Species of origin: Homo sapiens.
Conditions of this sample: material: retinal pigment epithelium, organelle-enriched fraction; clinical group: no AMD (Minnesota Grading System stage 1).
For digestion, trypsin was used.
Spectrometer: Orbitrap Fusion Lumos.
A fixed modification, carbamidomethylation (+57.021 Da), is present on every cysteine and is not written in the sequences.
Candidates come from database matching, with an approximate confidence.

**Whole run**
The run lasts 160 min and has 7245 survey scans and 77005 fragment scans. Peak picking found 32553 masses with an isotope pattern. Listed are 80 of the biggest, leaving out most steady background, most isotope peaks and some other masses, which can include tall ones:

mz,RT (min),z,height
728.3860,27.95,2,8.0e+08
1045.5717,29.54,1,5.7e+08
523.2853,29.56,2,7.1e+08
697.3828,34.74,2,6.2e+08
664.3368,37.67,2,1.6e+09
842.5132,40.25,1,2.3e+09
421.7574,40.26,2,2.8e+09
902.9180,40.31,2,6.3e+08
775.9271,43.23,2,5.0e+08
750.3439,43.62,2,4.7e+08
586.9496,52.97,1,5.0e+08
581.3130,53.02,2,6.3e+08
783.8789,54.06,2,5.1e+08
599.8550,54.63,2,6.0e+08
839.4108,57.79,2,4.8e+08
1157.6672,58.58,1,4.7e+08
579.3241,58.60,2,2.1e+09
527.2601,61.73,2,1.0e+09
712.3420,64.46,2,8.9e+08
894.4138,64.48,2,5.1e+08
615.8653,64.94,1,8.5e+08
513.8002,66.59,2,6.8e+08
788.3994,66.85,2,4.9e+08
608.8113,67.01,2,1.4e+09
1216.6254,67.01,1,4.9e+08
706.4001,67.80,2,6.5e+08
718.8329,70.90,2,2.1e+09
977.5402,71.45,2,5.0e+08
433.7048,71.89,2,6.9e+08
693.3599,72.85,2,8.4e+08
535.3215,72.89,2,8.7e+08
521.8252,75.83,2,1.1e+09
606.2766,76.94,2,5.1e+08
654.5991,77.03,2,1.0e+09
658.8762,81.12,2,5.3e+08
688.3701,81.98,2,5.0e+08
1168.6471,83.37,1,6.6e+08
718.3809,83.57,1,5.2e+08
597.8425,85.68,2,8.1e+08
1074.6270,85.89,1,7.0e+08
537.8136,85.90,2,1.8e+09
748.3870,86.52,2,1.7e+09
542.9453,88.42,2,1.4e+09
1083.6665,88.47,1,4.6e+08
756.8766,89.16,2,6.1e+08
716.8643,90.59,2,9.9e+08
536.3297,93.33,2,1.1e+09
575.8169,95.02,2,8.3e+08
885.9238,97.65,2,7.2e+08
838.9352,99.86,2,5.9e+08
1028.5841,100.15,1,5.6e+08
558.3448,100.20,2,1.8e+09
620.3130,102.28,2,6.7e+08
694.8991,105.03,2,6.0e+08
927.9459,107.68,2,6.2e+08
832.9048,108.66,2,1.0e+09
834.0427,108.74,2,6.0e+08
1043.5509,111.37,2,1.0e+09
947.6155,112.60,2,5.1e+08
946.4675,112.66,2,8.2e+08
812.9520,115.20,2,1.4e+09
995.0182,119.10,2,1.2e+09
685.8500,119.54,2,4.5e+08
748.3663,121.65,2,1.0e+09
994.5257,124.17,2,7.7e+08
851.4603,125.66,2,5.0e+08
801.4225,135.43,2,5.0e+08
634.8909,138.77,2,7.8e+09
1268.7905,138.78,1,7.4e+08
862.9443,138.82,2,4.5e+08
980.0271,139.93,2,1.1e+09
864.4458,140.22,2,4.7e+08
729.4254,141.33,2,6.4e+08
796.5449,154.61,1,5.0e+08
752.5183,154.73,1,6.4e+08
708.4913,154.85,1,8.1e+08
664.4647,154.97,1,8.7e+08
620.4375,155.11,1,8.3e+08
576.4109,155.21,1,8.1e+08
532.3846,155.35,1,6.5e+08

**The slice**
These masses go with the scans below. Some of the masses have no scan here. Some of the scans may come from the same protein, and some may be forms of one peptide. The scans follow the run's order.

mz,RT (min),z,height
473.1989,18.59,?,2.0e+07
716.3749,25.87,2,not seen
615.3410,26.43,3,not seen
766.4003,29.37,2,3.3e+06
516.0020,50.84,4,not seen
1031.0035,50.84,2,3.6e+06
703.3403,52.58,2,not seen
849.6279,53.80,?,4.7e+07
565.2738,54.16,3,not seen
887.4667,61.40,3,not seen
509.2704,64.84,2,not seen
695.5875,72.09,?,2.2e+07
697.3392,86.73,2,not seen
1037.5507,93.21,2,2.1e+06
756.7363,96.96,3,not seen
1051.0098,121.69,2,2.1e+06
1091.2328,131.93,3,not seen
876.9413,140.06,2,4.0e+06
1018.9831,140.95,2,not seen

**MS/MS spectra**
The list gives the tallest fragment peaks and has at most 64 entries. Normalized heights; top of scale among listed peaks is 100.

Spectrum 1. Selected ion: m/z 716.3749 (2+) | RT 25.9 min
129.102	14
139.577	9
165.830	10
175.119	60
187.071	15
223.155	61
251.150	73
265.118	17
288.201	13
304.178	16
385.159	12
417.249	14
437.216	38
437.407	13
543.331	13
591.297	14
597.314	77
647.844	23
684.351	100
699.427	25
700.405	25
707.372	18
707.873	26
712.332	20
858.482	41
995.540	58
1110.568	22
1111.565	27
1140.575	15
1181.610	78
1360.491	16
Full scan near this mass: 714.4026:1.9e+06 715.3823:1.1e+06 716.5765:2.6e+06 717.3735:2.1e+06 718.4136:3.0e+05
Top hit: HLADHGQLSGIQR
Chance of being right: 99%
Runners-up: none
Source protein: Small ribosomal subunit protein uS14m (MRPS14, O60783)
Fragment annotation: y1 +R = 175.12; y8 = 858.48; y9 +H = 995.54; y10 +D = 1110.57; y11 +A = 1181.61; y11++ = 591.30; y12++ +L = 647.84; b2 +HL = 251.15; b4 +AD = 437.22; b3-H2O = 304.18; b11-H2O = 1111.57; a2 = 223.16; prec-H2O++ = 707.37; prec-NH3++ = 707.87; int AD = 187.07

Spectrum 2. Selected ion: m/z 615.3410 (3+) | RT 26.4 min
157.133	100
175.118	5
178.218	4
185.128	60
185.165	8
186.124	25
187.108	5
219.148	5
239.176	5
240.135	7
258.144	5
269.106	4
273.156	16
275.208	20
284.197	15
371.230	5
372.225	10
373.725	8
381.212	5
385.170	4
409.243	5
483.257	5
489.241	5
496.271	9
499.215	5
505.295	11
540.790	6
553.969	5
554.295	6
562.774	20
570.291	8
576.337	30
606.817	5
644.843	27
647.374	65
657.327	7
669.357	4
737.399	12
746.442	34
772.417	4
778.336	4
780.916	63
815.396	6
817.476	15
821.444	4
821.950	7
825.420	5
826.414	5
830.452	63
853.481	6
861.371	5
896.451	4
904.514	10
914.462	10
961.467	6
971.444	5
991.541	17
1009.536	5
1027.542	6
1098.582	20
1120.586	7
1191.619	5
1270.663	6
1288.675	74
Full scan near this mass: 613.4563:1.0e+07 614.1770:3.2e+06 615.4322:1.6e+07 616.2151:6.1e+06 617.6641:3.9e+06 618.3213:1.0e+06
Top hit: ALVSGKPAESSAVAATEKK
Chance of being right: 99%
Runners-up: none
Source protein: NADH dehydrogenase [ubiquinone] 1 alpha subcomplex subunit 7 (NDUFA7, O95182)
Fragment annotation: y2 +KK = 275.21; y4 +TE = 505.30; y5 +A = 576.34; y6 +A = 647.37; y7 +V = 746.44; y7++ = 373.73; y8 +A = 817.48; y8++ = 409.24; y9 +S = 904.51; y10 +S = 991.54; y10++ = 496.27; y11 +E = 1120.59; y12 +A = 1191.62; y13 +P = 1288.68; y13++ = 644.84; y15++ +GK = 737.40; y16++ +S = 780.92; y17++ +V = 830.45; y17+++ = 553.97; b2 +AL = 185.13; b3 +V = 284.20; b4 +S = 371.23; b9 = 853.48; b11 +SS = 1027.54; b12 +A = 1098.58; y13-H2O = 1270.66; y17-H2O++ = 821.44; b11-H2O = 1009.54; b12-H2O++ = 540.79; a2 = 157.13; int GK = 186.12; int VS = 187.11; int EK-H2O = 240.14; int EK = 258.14; int SGK = 273.16; int VSGK = 372.23; int PAES = 385.17; y17-H2O++ isotope = 821.95

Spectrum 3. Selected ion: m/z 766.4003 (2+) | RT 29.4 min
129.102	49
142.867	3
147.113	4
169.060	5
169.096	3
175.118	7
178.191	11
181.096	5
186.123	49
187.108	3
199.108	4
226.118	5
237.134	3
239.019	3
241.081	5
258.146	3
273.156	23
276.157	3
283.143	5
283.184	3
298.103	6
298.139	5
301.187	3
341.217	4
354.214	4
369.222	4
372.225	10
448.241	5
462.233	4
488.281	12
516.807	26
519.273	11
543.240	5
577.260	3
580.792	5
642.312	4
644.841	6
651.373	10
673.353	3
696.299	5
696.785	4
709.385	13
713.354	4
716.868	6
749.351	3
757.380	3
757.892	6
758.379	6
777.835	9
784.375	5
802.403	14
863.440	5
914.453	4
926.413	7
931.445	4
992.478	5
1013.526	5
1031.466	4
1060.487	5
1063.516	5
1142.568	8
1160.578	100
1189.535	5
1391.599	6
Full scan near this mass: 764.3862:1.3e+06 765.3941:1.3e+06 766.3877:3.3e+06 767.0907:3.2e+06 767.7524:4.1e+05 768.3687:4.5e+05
Top hit: VSGKPAESSAVAATEK
Chance of being right: 99%
Runners-up: none
Source protein: NADH dehydrogenase [ubiquinone] 1 alpha subcomplex subunit 7 (NDUFA7, O95182)
Fragment annotation: y1 +K = 147.11; y2 +E = 276.16; y4 +AT = 448.24; y5 +A = 519.27; y9 = 863.44; y10 +E = 992.48; y11 +A = 1063.52; y12 +P = 1160.58; y12++ = 580.79; y13++ +K = 644.84; y14++ +G = 673.35; y15++ +S = 716.87; b2 +VS = 187.11; b4 +GK = 372.23; b10 = 914.45; b11 +V = 1013.53; y1-H2O = 129.10; y2-H2O = 258.15; y12-H2O = 1142.57; b2-H2O = 169.10; b3-H2O = 226.12; b4-H2O = 354.21; prec-NH3++ = 757.89; int SGK = 273.16; int PAE = 298.14; int PAESSA = 543.24

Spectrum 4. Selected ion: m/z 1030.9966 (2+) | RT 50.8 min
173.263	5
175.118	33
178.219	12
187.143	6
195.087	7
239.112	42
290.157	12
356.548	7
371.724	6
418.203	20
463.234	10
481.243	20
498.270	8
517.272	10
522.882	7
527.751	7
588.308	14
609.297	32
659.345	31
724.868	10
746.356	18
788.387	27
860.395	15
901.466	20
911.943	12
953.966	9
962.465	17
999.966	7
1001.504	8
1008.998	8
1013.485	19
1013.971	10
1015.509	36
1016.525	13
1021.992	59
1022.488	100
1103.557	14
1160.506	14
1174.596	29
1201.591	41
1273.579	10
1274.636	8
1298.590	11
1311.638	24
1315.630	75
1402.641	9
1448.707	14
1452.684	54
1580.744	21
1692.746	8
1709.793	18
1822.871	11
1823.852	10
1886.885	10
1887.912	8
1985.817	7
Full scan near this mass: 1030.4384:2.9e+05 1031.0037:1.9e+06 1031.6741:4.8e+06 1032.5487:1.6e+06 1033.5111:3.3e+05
Top hit: HTLEQHNWNIEAAVQDR
Chance of being right: 99%
Runners-up: none
Source protein: FAS-associated factor 2 (FAF2, Q96CS3)
Fragment annotation: y1 +R = 175.12; y3 +QD = 418.20; y4 +V = 517.27; y5 +A = 588.31; y6 +A = 659.35; y7 +E = 788.39; y8 +I = 901.47; y9 +N = 1015.51; y10 +W = 1201.59; y11 +N = 1315.63; y12 +H = 1452.68; y13 +Q = 1580.74; y14 +E = 1709.79; y15 +L = 1822.87; y15++ = 911.94; y16++ +T = 962.47; b2 +HT = 239.11; b4 +LE = 481.24; b5 +Q = 609.30; b6 +H = 746.36; b7 +N = 860.40; b9 +WN = 1160.51; b11 +IE = 1402.64; b16 = 1886.89; y11-NH3 = 1298.59; y14-NH3 = 1692.75; y16-NH3++ = 953.97; b4-H2O = 463.23; prec-H2O++ = 1021.99; prec-NH3++ = 1022.49

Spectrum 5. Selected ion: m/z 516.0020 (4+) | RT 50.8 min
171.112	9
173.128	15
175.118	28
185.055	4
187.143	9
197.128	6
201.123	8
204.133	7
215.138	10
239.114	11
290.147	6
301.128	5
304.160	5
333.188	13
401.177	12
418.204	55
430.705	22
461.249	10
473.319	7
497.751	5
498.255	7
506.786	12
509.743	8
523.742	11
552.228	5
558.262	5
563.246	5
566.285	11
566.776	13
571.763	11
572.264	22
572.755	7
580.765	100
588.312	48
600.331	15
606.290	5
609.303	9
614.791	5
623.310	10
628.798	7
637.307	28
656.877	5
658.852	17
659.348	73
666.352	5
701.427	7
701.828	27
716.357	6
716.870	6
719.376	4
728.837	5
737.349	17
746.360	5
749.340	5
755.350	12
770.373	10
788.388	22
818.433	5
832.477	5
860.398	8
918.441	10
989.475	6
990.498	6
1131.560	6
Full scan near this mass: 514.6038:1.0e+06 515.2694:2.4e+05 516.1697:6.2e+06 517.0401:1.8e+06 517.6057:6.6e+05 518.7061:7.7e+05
Same neutral mass as scan 4, in a different charge state and at about the same time. Recurring here: that scan's b5, b6, b7, y1, y3, y5, y6 and y7.
Top hit: HTLEQHNWNIEAAVQDR
Chance of being right: 99%
Runners-up: none
Source protein: FAS-associated factor 2 (FAF2, Q96CS3)
Fragment annotation: y1 +R = 175.12; y2 +D = 290.15; y3 +Q = 418.20; y5 +AV = 588.31; y6 +A = 659.35; y7 +E = 788.39; b2 +HT = 239.11; b5 +LEQ = 609.30; b6 +H = 746.36; b7 +N = 860.40; b7++ = 430.71; b8++ +W = 523.74; b9++ +N = 580.77; b10++ +I = 637.31; b11++ +E = 701.83; b12++ +A = 737.35; y3-NH3 = 401.18; y7-H2O = 770.37; b9-H2O++ = 571.76; b10-NH3++ = 628.80; b12-NH3++ = 728.84; int AV = 171.11; int TL-CO = 187.14; int TL-H2O = 197.13; int TL = 215.14; int NW = 301.13; int HNWN = 552.23

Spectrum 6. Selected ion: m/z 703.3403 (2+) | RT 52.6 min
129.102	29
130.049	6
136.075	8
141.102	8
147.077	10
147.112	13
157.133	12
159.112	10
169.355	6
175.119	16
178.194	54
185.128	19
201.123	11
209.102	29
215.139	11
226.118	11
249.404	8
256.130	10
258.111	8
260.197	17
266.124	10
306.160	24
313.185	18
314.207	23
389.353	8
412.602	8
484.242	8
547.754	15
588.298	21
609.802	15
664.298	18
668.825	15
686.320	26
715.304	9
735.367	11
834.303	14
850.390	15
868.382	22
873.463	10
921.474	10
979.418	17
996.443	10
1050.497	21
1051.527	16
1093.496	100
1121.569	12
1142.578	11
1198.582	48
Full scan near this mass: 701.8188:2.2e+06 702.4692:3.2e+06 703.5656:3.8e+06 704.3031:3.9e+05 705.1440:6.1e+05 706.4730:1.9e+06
Top hit: LAQPQGFCEDIK
Chance of being right: 99%
Runners-up: none
Source protein: Junctional cadherin 5-associated protein (JCAD, Q9P266)
Fragment annotation: y1 +K = 147.11; y2 +I = 260.20; y5 +CED = 664.30; y7 +GF = 868.38; y8 +Q = 996.44; y9 +P = 1093.50; b2 +LA = 185.13; b3 +Q = 313.19; y1-H2O = 129.10; y8-NH3 = 979.42; a2 = 157.13

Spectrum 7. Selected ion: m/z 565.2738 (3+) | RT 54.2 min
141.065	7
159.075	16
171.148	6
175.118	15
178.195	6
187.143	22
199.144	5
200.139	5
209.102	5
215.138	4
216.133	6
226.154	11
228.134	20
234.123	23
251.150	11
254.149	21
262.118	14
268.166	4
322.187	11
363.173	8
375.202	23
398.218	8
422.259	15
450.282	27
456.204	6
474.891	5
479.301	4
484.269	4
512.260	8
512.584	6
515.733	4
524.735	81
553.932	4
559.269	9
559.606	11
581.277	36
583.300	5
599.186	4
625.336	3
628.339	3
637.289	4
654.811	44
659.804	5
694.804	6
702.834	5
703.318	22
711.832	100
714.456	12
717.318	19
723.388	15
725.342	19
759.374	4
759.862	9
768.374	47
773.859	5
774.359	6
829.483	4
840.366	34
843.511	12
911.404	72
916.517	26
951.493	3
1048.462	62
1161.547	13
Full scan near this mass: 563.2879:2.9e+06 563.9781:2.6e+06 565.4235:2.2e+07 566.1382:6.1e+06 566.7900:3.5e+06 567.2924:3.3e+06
Top hit: GTINFLHADCDKFR
Chance of being right: 99%
Runners-up: none
Source protein: Endoplasmic reticulum resident protein 44 (ERP44, Q9BS26)
Fragment annotation: y1 +R = 175.12; y2 +F = 322.19; y3 +K = 450.28; y5 +CD = 725.34; y5++ = 363.17; y6 +D = 840.37; y7 +A = 911.40; y7++ = 456.20; y8 +H = 1048.46; y8++ = 524.74; y9 +L = 1161.55; y9++ = 581.28; y10++ +F = 654.81; y11++ +N = 711.83; y11+++ = 474.89; y12++ +I = 768.37; y12+++ = 512.58; b2 +GT = 159.08; y8-H2O++ = 515.73; y11-NH3++ = 703.32; y12-H2O++ = 759.37; y12-NH3++ = 759.86; b2-H2O = 141.07; b3-H2O = 254.15; b6-H2O = 628.34; prec-H2O+++ = 559.27; int TI-CO = 187.14; int IN-CO = 200.14; int HA = 209.10; int TI = 215.14; int IN = 228.13; int NF-CO = 234.12; int LH = 251.15; int NF = 262.12; int INF = 375.20; int FLH = 398.22; int NFLH = 512.26; prec-H2O+++ isotope = 559.61

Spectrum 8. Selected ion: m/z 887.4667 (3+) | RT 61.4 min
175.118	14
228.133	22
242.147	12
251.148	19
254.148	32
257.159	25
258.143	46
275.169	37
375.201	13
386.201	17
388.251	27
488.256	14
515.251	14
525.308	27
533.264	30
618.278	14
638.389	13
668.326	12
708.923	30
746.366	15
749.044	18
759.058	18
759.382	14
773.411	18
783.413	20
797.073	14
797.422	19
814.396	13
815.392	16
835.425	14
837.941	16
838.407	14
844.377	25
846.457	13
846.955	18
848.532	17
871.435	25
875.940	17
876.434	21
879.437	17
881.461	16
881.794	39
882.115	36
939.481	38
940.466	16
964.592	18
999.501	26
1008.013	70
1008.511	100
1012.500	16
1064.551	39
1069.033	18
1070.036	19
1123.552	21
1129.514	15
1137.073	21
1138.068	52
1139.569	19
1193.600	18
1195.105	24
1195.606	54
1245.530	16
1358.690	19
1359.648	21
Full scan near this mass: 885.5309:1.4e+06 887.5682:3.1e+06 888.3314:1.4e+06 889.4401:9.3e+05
Against scan 7, the neutral mass is about 966.58 Da heavier. Shifted by that mass, divided by the ion's charge: that scan's y5++ to 846.46 (y13++ here), y7++ to 939.48 (y15++ here), y8++ to 1008.01 (y16++ here), y9++ to 1064.55 (y17++ here), y11++ to 1195.11 (y19++ here).
Top hit: GTINFLHADCDKFRHPLLHIQK
Chance of being right: 99%
Runners-up: none
Source protein: Endoplasmic reticulum resident protein 44 (ERP44, Q9BS26)
Fragment annotation: y2 +QK = 275.17; y3 +I = 388.25; y4 +H = 525.31; y5 +L = 638.39; y7 +PL = 848.53; y11++ = 708.92; y13++ +CD = 846.46; y15++ +AD = 939.48; y16++ +H = 1008.01; y17++ +L = 1064.55; y18++ +F = 1138.07; y19++ +N = 1195.11; y19+++ = 797.07; b4 = 386.20; b5 +F = 533.26; b7 +LH = 783.41; b10 +ADC = 1129.51; b14++ = 838.41; b19++ = 1137.07; b20++ +I = 1193.60; y2-H2O = 257.16; y2-NH3 = 258.14; y13-NH3++ = 837.94; y16-NH3++ = 999.50; b3-H2O = 254.15; b5-H2O = 515.25; prec-H2O+++ = 881.46; prec-NH3+++ = 881.79; int IN = 228.13; int IQ = 242.15; int LH = 251.15; int INF = 375.20; y13++ isotope = 846.96; y16++ isotope = 1008.51; y19++ isotope = 1195.61

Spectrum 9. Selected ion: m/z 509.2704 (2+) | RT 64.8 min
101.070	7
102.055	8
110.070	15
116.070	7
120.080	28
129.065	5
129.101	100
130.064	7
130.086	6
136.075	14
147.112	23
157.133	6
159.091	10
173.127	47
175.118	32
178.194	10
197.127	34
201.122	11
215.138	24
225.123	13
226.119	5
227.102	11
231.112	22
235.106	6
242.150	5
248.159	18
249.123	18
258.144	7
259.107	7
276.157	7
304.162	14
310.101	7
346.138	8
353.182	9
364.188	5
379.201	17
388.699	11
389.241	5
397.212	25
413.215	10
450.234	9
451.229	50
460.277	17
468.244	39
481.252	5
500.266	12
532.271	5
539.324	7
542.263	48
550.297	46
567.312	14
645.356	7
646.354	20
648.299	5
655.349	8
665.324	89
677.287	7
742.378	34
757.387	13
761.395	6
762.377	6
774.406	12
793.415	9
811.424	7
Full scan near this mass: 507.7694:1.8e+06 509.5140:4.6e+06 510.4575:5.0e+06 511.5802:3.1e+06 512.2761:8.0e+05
Top hit: [Gln->pyro-Glu]-QLKDVFER
Chance of being right: 99%
Runners-up: none
Source protein: Inactive phospholipase D5 (PLD5, Q8N7P1)
Fragment annotation: y1 +R = 175.12; y2 +E = 304.16; y3 +F = 451.23; y4 +V = 550.30; y5 +D = 665.32; y6 +K = 793.42; y6++ = 397.21; b2 +[Gln->pyro-Glu]-QL = 225.12; b4 +KD = 468.24; b5 +V = 567.31; y5-NH3 = 648.30; y6-NH3++ = 388.70; b4-H2O = 450.23; a2 = 197.13; prec-H2O++ = 500.27; Imm-Q = 101.07; Imm-E = 102.06; Imm-F = 120.08

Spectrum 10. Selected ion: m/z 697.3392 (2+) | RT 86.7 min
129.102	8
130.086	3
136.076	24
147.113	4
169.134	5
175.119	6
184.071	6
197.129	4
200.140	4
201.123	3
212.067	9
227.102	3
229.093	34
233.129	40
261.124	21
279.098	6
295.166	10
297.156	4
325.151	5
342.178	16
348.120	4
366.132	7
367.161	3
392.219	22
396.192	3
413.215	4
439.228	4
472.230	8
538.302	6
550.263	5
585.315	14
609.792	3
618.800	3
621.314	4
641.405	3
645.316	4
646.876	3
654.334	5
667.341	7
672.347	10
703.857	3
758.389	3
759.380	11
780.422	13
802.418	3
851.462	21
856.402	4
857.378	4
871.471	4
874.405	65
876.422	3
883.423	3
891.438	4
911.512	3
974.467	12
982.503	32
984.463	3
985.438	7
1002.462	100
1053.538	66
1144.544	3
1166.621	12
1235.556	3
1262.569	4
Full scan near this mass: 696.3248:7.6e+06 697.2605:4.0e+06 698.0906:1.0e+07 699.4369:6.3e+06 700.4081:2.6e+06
Top hit: RWELSSDQPYL
Chance of being right: 99%
Runners-up: none
Source protein: NADH dehydrogenase [ubiquinone] 1 alpha subcomplex subunit 7 (NDUFA7, O95182)
Fragment annotation: y2 +YL = 295.17; y3 +P = 392.22; b3 +RWE = 472.23; b4 +L = 585.32; b5 +S = 672.35; b6 +S = 759.38; b7 +D = 874.41; b8 +Q = 1002.46; b9++ +P = 550.26; b5-H2O = 654.33; b7-H2O = 856.40; b7-NH3 = 857.38; b8-H2O = 984.46; b8-NH3 = 985.44; a8 = 974.47; int LS = 201.12; int PY-CO = 233.13; int PY = 261.12; Imm-Y = 136.08
Probable co-eluting peptide: NNIAMALEVTYR, charge 2, m/z 697.86; its peaks: y1 = 175.12; b2 = 229.09; b3 = 342.18; b4 = 413.22; y3 = 439.23; y4 = 538.30; y5 = 667.34; y6 = 780.42; y7 = 851.46; y8 = 982.50; y9 = 1053.54; y10 = 1166.62

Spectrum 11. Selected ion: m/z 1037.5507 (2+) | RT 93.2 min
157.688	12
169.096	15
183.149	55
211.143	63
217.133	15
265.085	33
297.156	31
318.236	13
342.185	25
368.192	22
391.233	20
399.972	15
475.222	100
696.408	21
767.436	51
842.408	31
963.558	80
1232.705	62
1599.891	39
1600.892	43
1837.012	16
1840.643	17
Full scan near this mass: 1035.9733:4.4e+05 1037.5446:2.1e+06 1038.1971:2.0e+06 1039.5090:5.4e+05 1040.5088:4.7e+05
Top hit: KPAAGLSAAPVPTAPAAGAPLMD
Chance of being right: 90%
Runners-up: none
Source protein: Reticulon-4 (RTN4, Q9NQC3)
Fragment annotation: y2 +MD = 265.09; y4 +PL = 475.22; y9 = 842.41; b8 = 696.41; b9 +A = 767.44; b11 +PV = 963.56; b14 +PTA = 1232.71; b19 = 1599.89; int PA = 169.10; int PL-CO = 183.15; int PL = 211.14; int PAAG = 297.16; int PLM = 342.19; int PAAGA = 368.19; b19 isotope = 1600.89

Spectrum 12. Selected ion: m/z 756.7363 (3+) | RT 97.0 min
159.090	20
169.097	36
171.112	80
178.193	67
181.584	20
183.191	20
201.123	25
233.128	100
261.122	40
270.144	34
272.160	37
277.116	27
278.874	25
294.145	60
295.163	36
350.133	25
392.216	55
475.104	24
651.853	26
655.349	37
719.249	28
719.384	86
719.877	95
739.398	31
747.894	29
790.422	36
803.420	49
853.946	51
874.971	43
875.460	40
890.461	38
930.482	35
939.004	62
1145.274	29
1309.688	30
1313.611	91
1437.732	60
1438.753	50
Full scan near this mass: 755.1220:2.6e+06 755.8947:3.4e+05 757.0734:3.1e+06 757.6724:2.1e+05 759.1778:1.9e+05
Top hit: AVTPAPPIKRWELSSDQPYL
Chance of being right: 90%
Runners-up: none
Source protein: NADH dehydrogenase [ubiquinone] 1 alpha subcomplex subunit 7 (NDUFA7, O95182)
Fragment annotation: y2 +YL = 295.16; y3 +P = 392.22; b2 +AV = 171.11; b3 +T = 272.16; b16++ = 874.97; b17++ +Q = 939.00; b17-NH3++ = 930.48; int TPA = 270.14; Imm-W = 159.09

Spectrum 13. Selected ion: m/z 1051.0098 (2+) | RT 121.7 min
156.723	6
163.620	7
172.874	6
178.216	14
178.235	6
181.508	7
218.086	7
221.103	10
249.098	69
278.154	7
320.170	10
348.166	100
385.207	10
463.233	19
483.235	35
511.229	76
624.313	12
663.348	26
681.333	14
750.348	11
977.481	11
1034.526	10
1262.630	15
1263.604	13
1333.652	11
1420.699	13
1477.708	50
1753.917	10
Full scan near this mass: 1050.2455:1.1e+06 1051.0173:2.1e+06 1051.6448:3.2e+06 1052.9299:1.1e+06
Top hit: [Gln->pyro-Glu]-QHVYIGSAGLDWQSLGQMK
Chance of being right: 99%
Runners-up: none
Source protein: Inactive phospholipase D5 (PLD5, Q8N7P1)
Fragment annotation: y2 +MK = 278.15; y4 +GQ = 463.23; y6 +SL = 663.35; y8 +WQ = 977.48; y12 = 1333.65; y13 +S = 1420.70; y14 +G = 1477.71; b2 +[Gln->pyro-Glu]-QH = 249.10; b3 +V = 348.17; b4 +Y = 511.23; b5 +I = 624.31; b6 +G = 681.33; b7-H2O = 750.35; a2 = 221.10; a3 = 320.17; a4 = 483.24

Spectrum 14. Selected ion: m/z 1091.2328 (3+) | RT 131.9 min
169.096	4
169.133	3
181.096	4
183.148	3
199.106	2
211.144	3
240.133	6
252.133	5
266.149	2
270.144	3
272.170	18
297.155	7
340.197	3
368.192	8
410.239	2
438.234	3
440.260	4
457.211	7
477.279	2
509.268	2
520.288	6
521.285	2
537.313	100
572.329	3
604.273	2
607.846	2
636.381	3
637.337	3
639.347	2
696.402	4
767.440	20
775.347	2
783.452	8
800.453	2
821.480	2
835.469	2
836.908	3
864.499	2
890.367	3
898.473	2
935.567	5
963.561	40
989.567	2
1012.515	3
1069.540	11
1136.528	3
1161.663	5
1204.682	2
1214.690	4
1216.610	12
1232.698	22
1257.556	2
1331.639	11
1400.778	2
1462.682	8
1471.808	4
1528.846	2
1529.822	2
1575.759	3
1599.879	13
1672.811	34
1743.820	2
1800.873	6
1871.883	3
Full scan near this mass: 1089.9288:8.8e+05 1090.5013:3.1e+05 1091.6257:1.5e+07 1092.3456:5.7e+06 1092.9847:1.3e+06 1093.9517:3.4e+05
Relative to scan 11, this peptide measures about 1197.59 Da heavier. Shared peaks include that scan's b8, b9, b11, b14 and b19. Moved by the same mass: that scan's y2 to 1462.68 (y13 here), y4 to 1672.81 (y15 here).
Top hit: KPAAGLSAAPVPTAPAAGAPLMDFGNDFVPPAPR
Chance of being right: 99%
Runners-up: none
Source protein: Reticulon-4 (RTN4, Q9NQC3)
Fragment annotation: y2 +PR = 272.17; y4 +PA = 440.26; y5 +P = 537.31; y6 +V = 636.38; y7 +F = 783.45; y8 +D = 898.47; y9 +N = 1012.52; y10 +G = 1069.54; y11 +F = 1216.61; y12 +D = 1331.64; y13 +M = 1462.68; y14 +L = 1575.76; y15 +P = 1672.81; y15++ = 836.91; y17 +GA = 1800.87; b8 = 696.40; b9 +A = 767.44; b10 +P = 864.50; b11 +V = 963.56; b13 +PT = 1161.66; b14 +A = 1232.70; b16 +PA = 1400.78; b17 +A = 1471.81; b18 +G = 1528.85; b19 +A = 1599.88; b19++ = 800.45; y5-NH3 = 520.29; b13-H2O++ = 572.33; b14-H2O = 1214.69; b14-H2O++ = 607.85; a11 = 935.57; int PA = 169.10; int PT-H2O = 181.10; int PL-CO = 183.15; int PT = 199.11; int PL = 211.14; int PAA = 240.13; int PTA-H2O = 252.13; int PPA = 266.15; int PTA = 270.14; int PAAG = 297.16; int PAAGA = 368.19; int PAAGL = 410.24; int PTAPA = 438.23; int PLMD = 457.21; int PTAPAA = 509.27

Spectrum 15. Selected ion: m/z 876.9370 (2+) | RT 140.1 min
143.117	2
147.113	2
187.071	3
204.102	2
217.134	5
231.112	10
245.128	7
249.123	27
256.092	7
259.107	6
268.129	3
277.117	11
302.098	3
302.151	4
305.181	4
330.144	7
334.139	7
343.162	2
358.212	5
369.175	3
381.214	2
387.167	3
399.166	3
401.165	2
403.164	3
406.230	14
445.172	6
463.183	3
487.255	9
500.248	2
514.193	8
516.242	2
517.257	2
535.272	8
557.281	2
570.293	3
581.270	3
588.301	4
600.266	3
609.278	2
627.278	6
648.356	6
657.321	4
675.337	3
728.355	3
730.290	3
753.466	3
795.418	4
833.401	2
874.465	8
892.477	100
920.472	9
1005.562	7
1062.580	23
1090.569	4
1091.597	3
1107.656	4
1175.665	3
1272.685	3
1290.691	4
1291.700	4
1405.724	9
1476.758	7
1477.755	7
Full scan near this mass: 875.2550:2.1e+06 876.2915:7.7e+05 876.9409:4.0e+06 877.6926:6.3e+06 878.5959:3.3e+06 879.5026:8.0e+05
Top hit: EFADS[Formyl]LGIPFLETSAK
Chance of being right: 90%
Runners-up: none
Source protein: Ras-related protein Rab-1A (RAB1A, P62820) (or a close relative)
Fragment annotation: y1 +K = 147.11; y3 +SA = 305.18; y4 +T = 406.23; y5 +E = 535.27; y6 +L = 648.36; y7 +F = 795.42; y8 +P = 892.48; y9 +I = 1005.56; y10 +G = 1062.58; y11 +L = 1175.67; y12 +S[Formyl] = 1290.69; y13 +D = 1405.72; y14 +A = 1476.76; b2 +EF = 277.12; b4 +AD = 463.18; y5-H2O = 517.26; y8-H2O = 874.47; y12-H2O = 1272.69; b2-H2O = 259.11; b3-H2O = 330.14; b4-H2O = 445.17; a2 = 249.12; int AD = 187.07; int PF-CO = 217.13; int PF = 245.13; int ADS[Formyl] = 302.10; int FAD = 334.14; int IPF = 358.21; int DS[Formyl]LG = 401.17; int PFLE = 487.26; int PFLET = 588.30; int PFLETS = 675.34; y12 isotope = 1291.70; y14 isotope = 1477.76

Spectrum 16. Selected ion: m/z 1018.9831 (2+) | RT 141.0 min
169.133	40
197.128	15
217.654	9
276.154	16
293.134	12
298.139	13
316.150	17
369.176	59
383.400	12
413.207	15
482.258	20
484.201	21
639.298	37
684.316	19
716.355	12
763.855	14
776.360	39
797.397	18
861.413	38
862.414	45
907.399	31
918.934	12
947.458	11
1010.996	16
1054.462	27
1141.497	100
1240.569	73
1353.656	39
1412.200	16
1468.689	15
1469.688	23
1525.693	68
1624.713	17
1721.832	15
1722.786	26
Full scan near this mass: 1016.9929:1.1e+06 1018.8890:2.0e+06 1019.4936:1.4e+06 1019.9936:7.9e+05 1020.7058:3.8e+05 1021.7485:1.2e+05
Top hit: VTDPVGDIVSFMHSFEEK
Chance of being right: 99%
Runners-up: none
Source protein: FAS-associated factor 2 (FAF2, Q96CS3)
Fragment annotation: y2 +EK = 276.15; y5 +SFE = 639.30; y6 +H = 776.36; y7 +M = 907.40; y8 +F = 1054.46; y9 +S = 1141.50; y10 +V = 1240.57; y11 +I = 1353.66; y12 +D = 1468.69; y13 +G = 1525.69; y15 +PV = 1721.83; y15++ = 861.41; y16++ +D = 918.93; b3 +VTD = 316.15; b4 +P = 413.21; b7 +VGD = 684.32; b8 +I = 797.40; b3-H2O = 298.14; int PV-CO = 169.13; int PV = 197.13; int DPVG = 369.18; int PVGDI = 482.26; y12 isotope = 1469.69

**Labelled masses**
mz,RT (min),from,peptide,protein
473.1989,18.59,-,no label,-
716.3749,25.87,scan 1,HLADHGQLSGIQR,MRPS14
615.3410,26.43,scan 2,ALVSGKPAESSAVAATEKK,NDUFA7
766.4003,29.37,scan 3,VSGKPAESSAVAATEK,NDUFA7
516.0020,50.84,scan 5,HTLEQHNWNIEAAVQDR,FAF2
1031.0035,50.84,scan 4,HTLEQHNWNIEAAVQDR,FAF2
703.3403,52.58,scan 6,LAQPQGFCEDIK,JCAD
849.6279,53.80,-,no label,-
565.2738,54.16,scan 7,GTINFLHADCDKFR,ERP44
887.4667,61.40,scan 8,GTINFLHADCDKFRHPLLHIQK,ERP44
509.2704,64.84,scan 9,[Gln->pyro-Glu]-QLKDVFER,PLD5
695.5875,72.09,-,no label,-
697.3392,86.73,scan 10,RWELSSDQPYL,NDUFA7
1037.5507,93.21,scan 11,KPAAGLSAAPVPTAPAAGAPLMD,RTN4
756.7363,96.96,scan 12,AVTPAPPIKRWELSSDQPYL,NDUFA7
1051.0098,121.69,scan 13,[Gln->pyro-Glu]-QHVYIGSAGLDWQSLGQMK,PLD5
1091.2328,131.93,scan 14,KPAAGLSAAPVPTAPAAGAPLMDFGNDFVPPAPR,RTN4
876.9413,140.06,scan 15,EFADS[Formyl]LGIPFLETSAK,RAB1A (or a close relative)
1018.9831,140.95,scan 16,VTDPVGDIVSFMHSFEEK,FAF2

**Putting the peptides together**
- Scans 2, 3, 10 and 12: 4 peptides of NADH dehydrogenase [ubiquinone] 1 alpha subcomplex subunit 7 (NDUFA7, O95182). These scans cover residues 75-113 of its 113 residues.
- Scans 4, 5 and 16: 2 peptides of FAS-associated factor 2 (FAF2, Q96CS3). These scans cover residues 34-50 and 129-146 of its 445 residues.
- Scans 7 and 8: 2 peptides of Endoplasmic reticulum resident protein 44 (ERP44, Q9BS26). These scans cover residues 292-313 of its 406 residues.
- Scans 9 and 13: 2 peptides of Inactive phospholipase D5 (PLD5, Q8N7P1). These scans cover residues 229-247 and 485-492 of its 536 residues.
- Scans 11 and 14: 2 peptides of Reticulon-4 (RTN4, Q9NQC3). These scans cover residues 58-91 of its 1192 residues.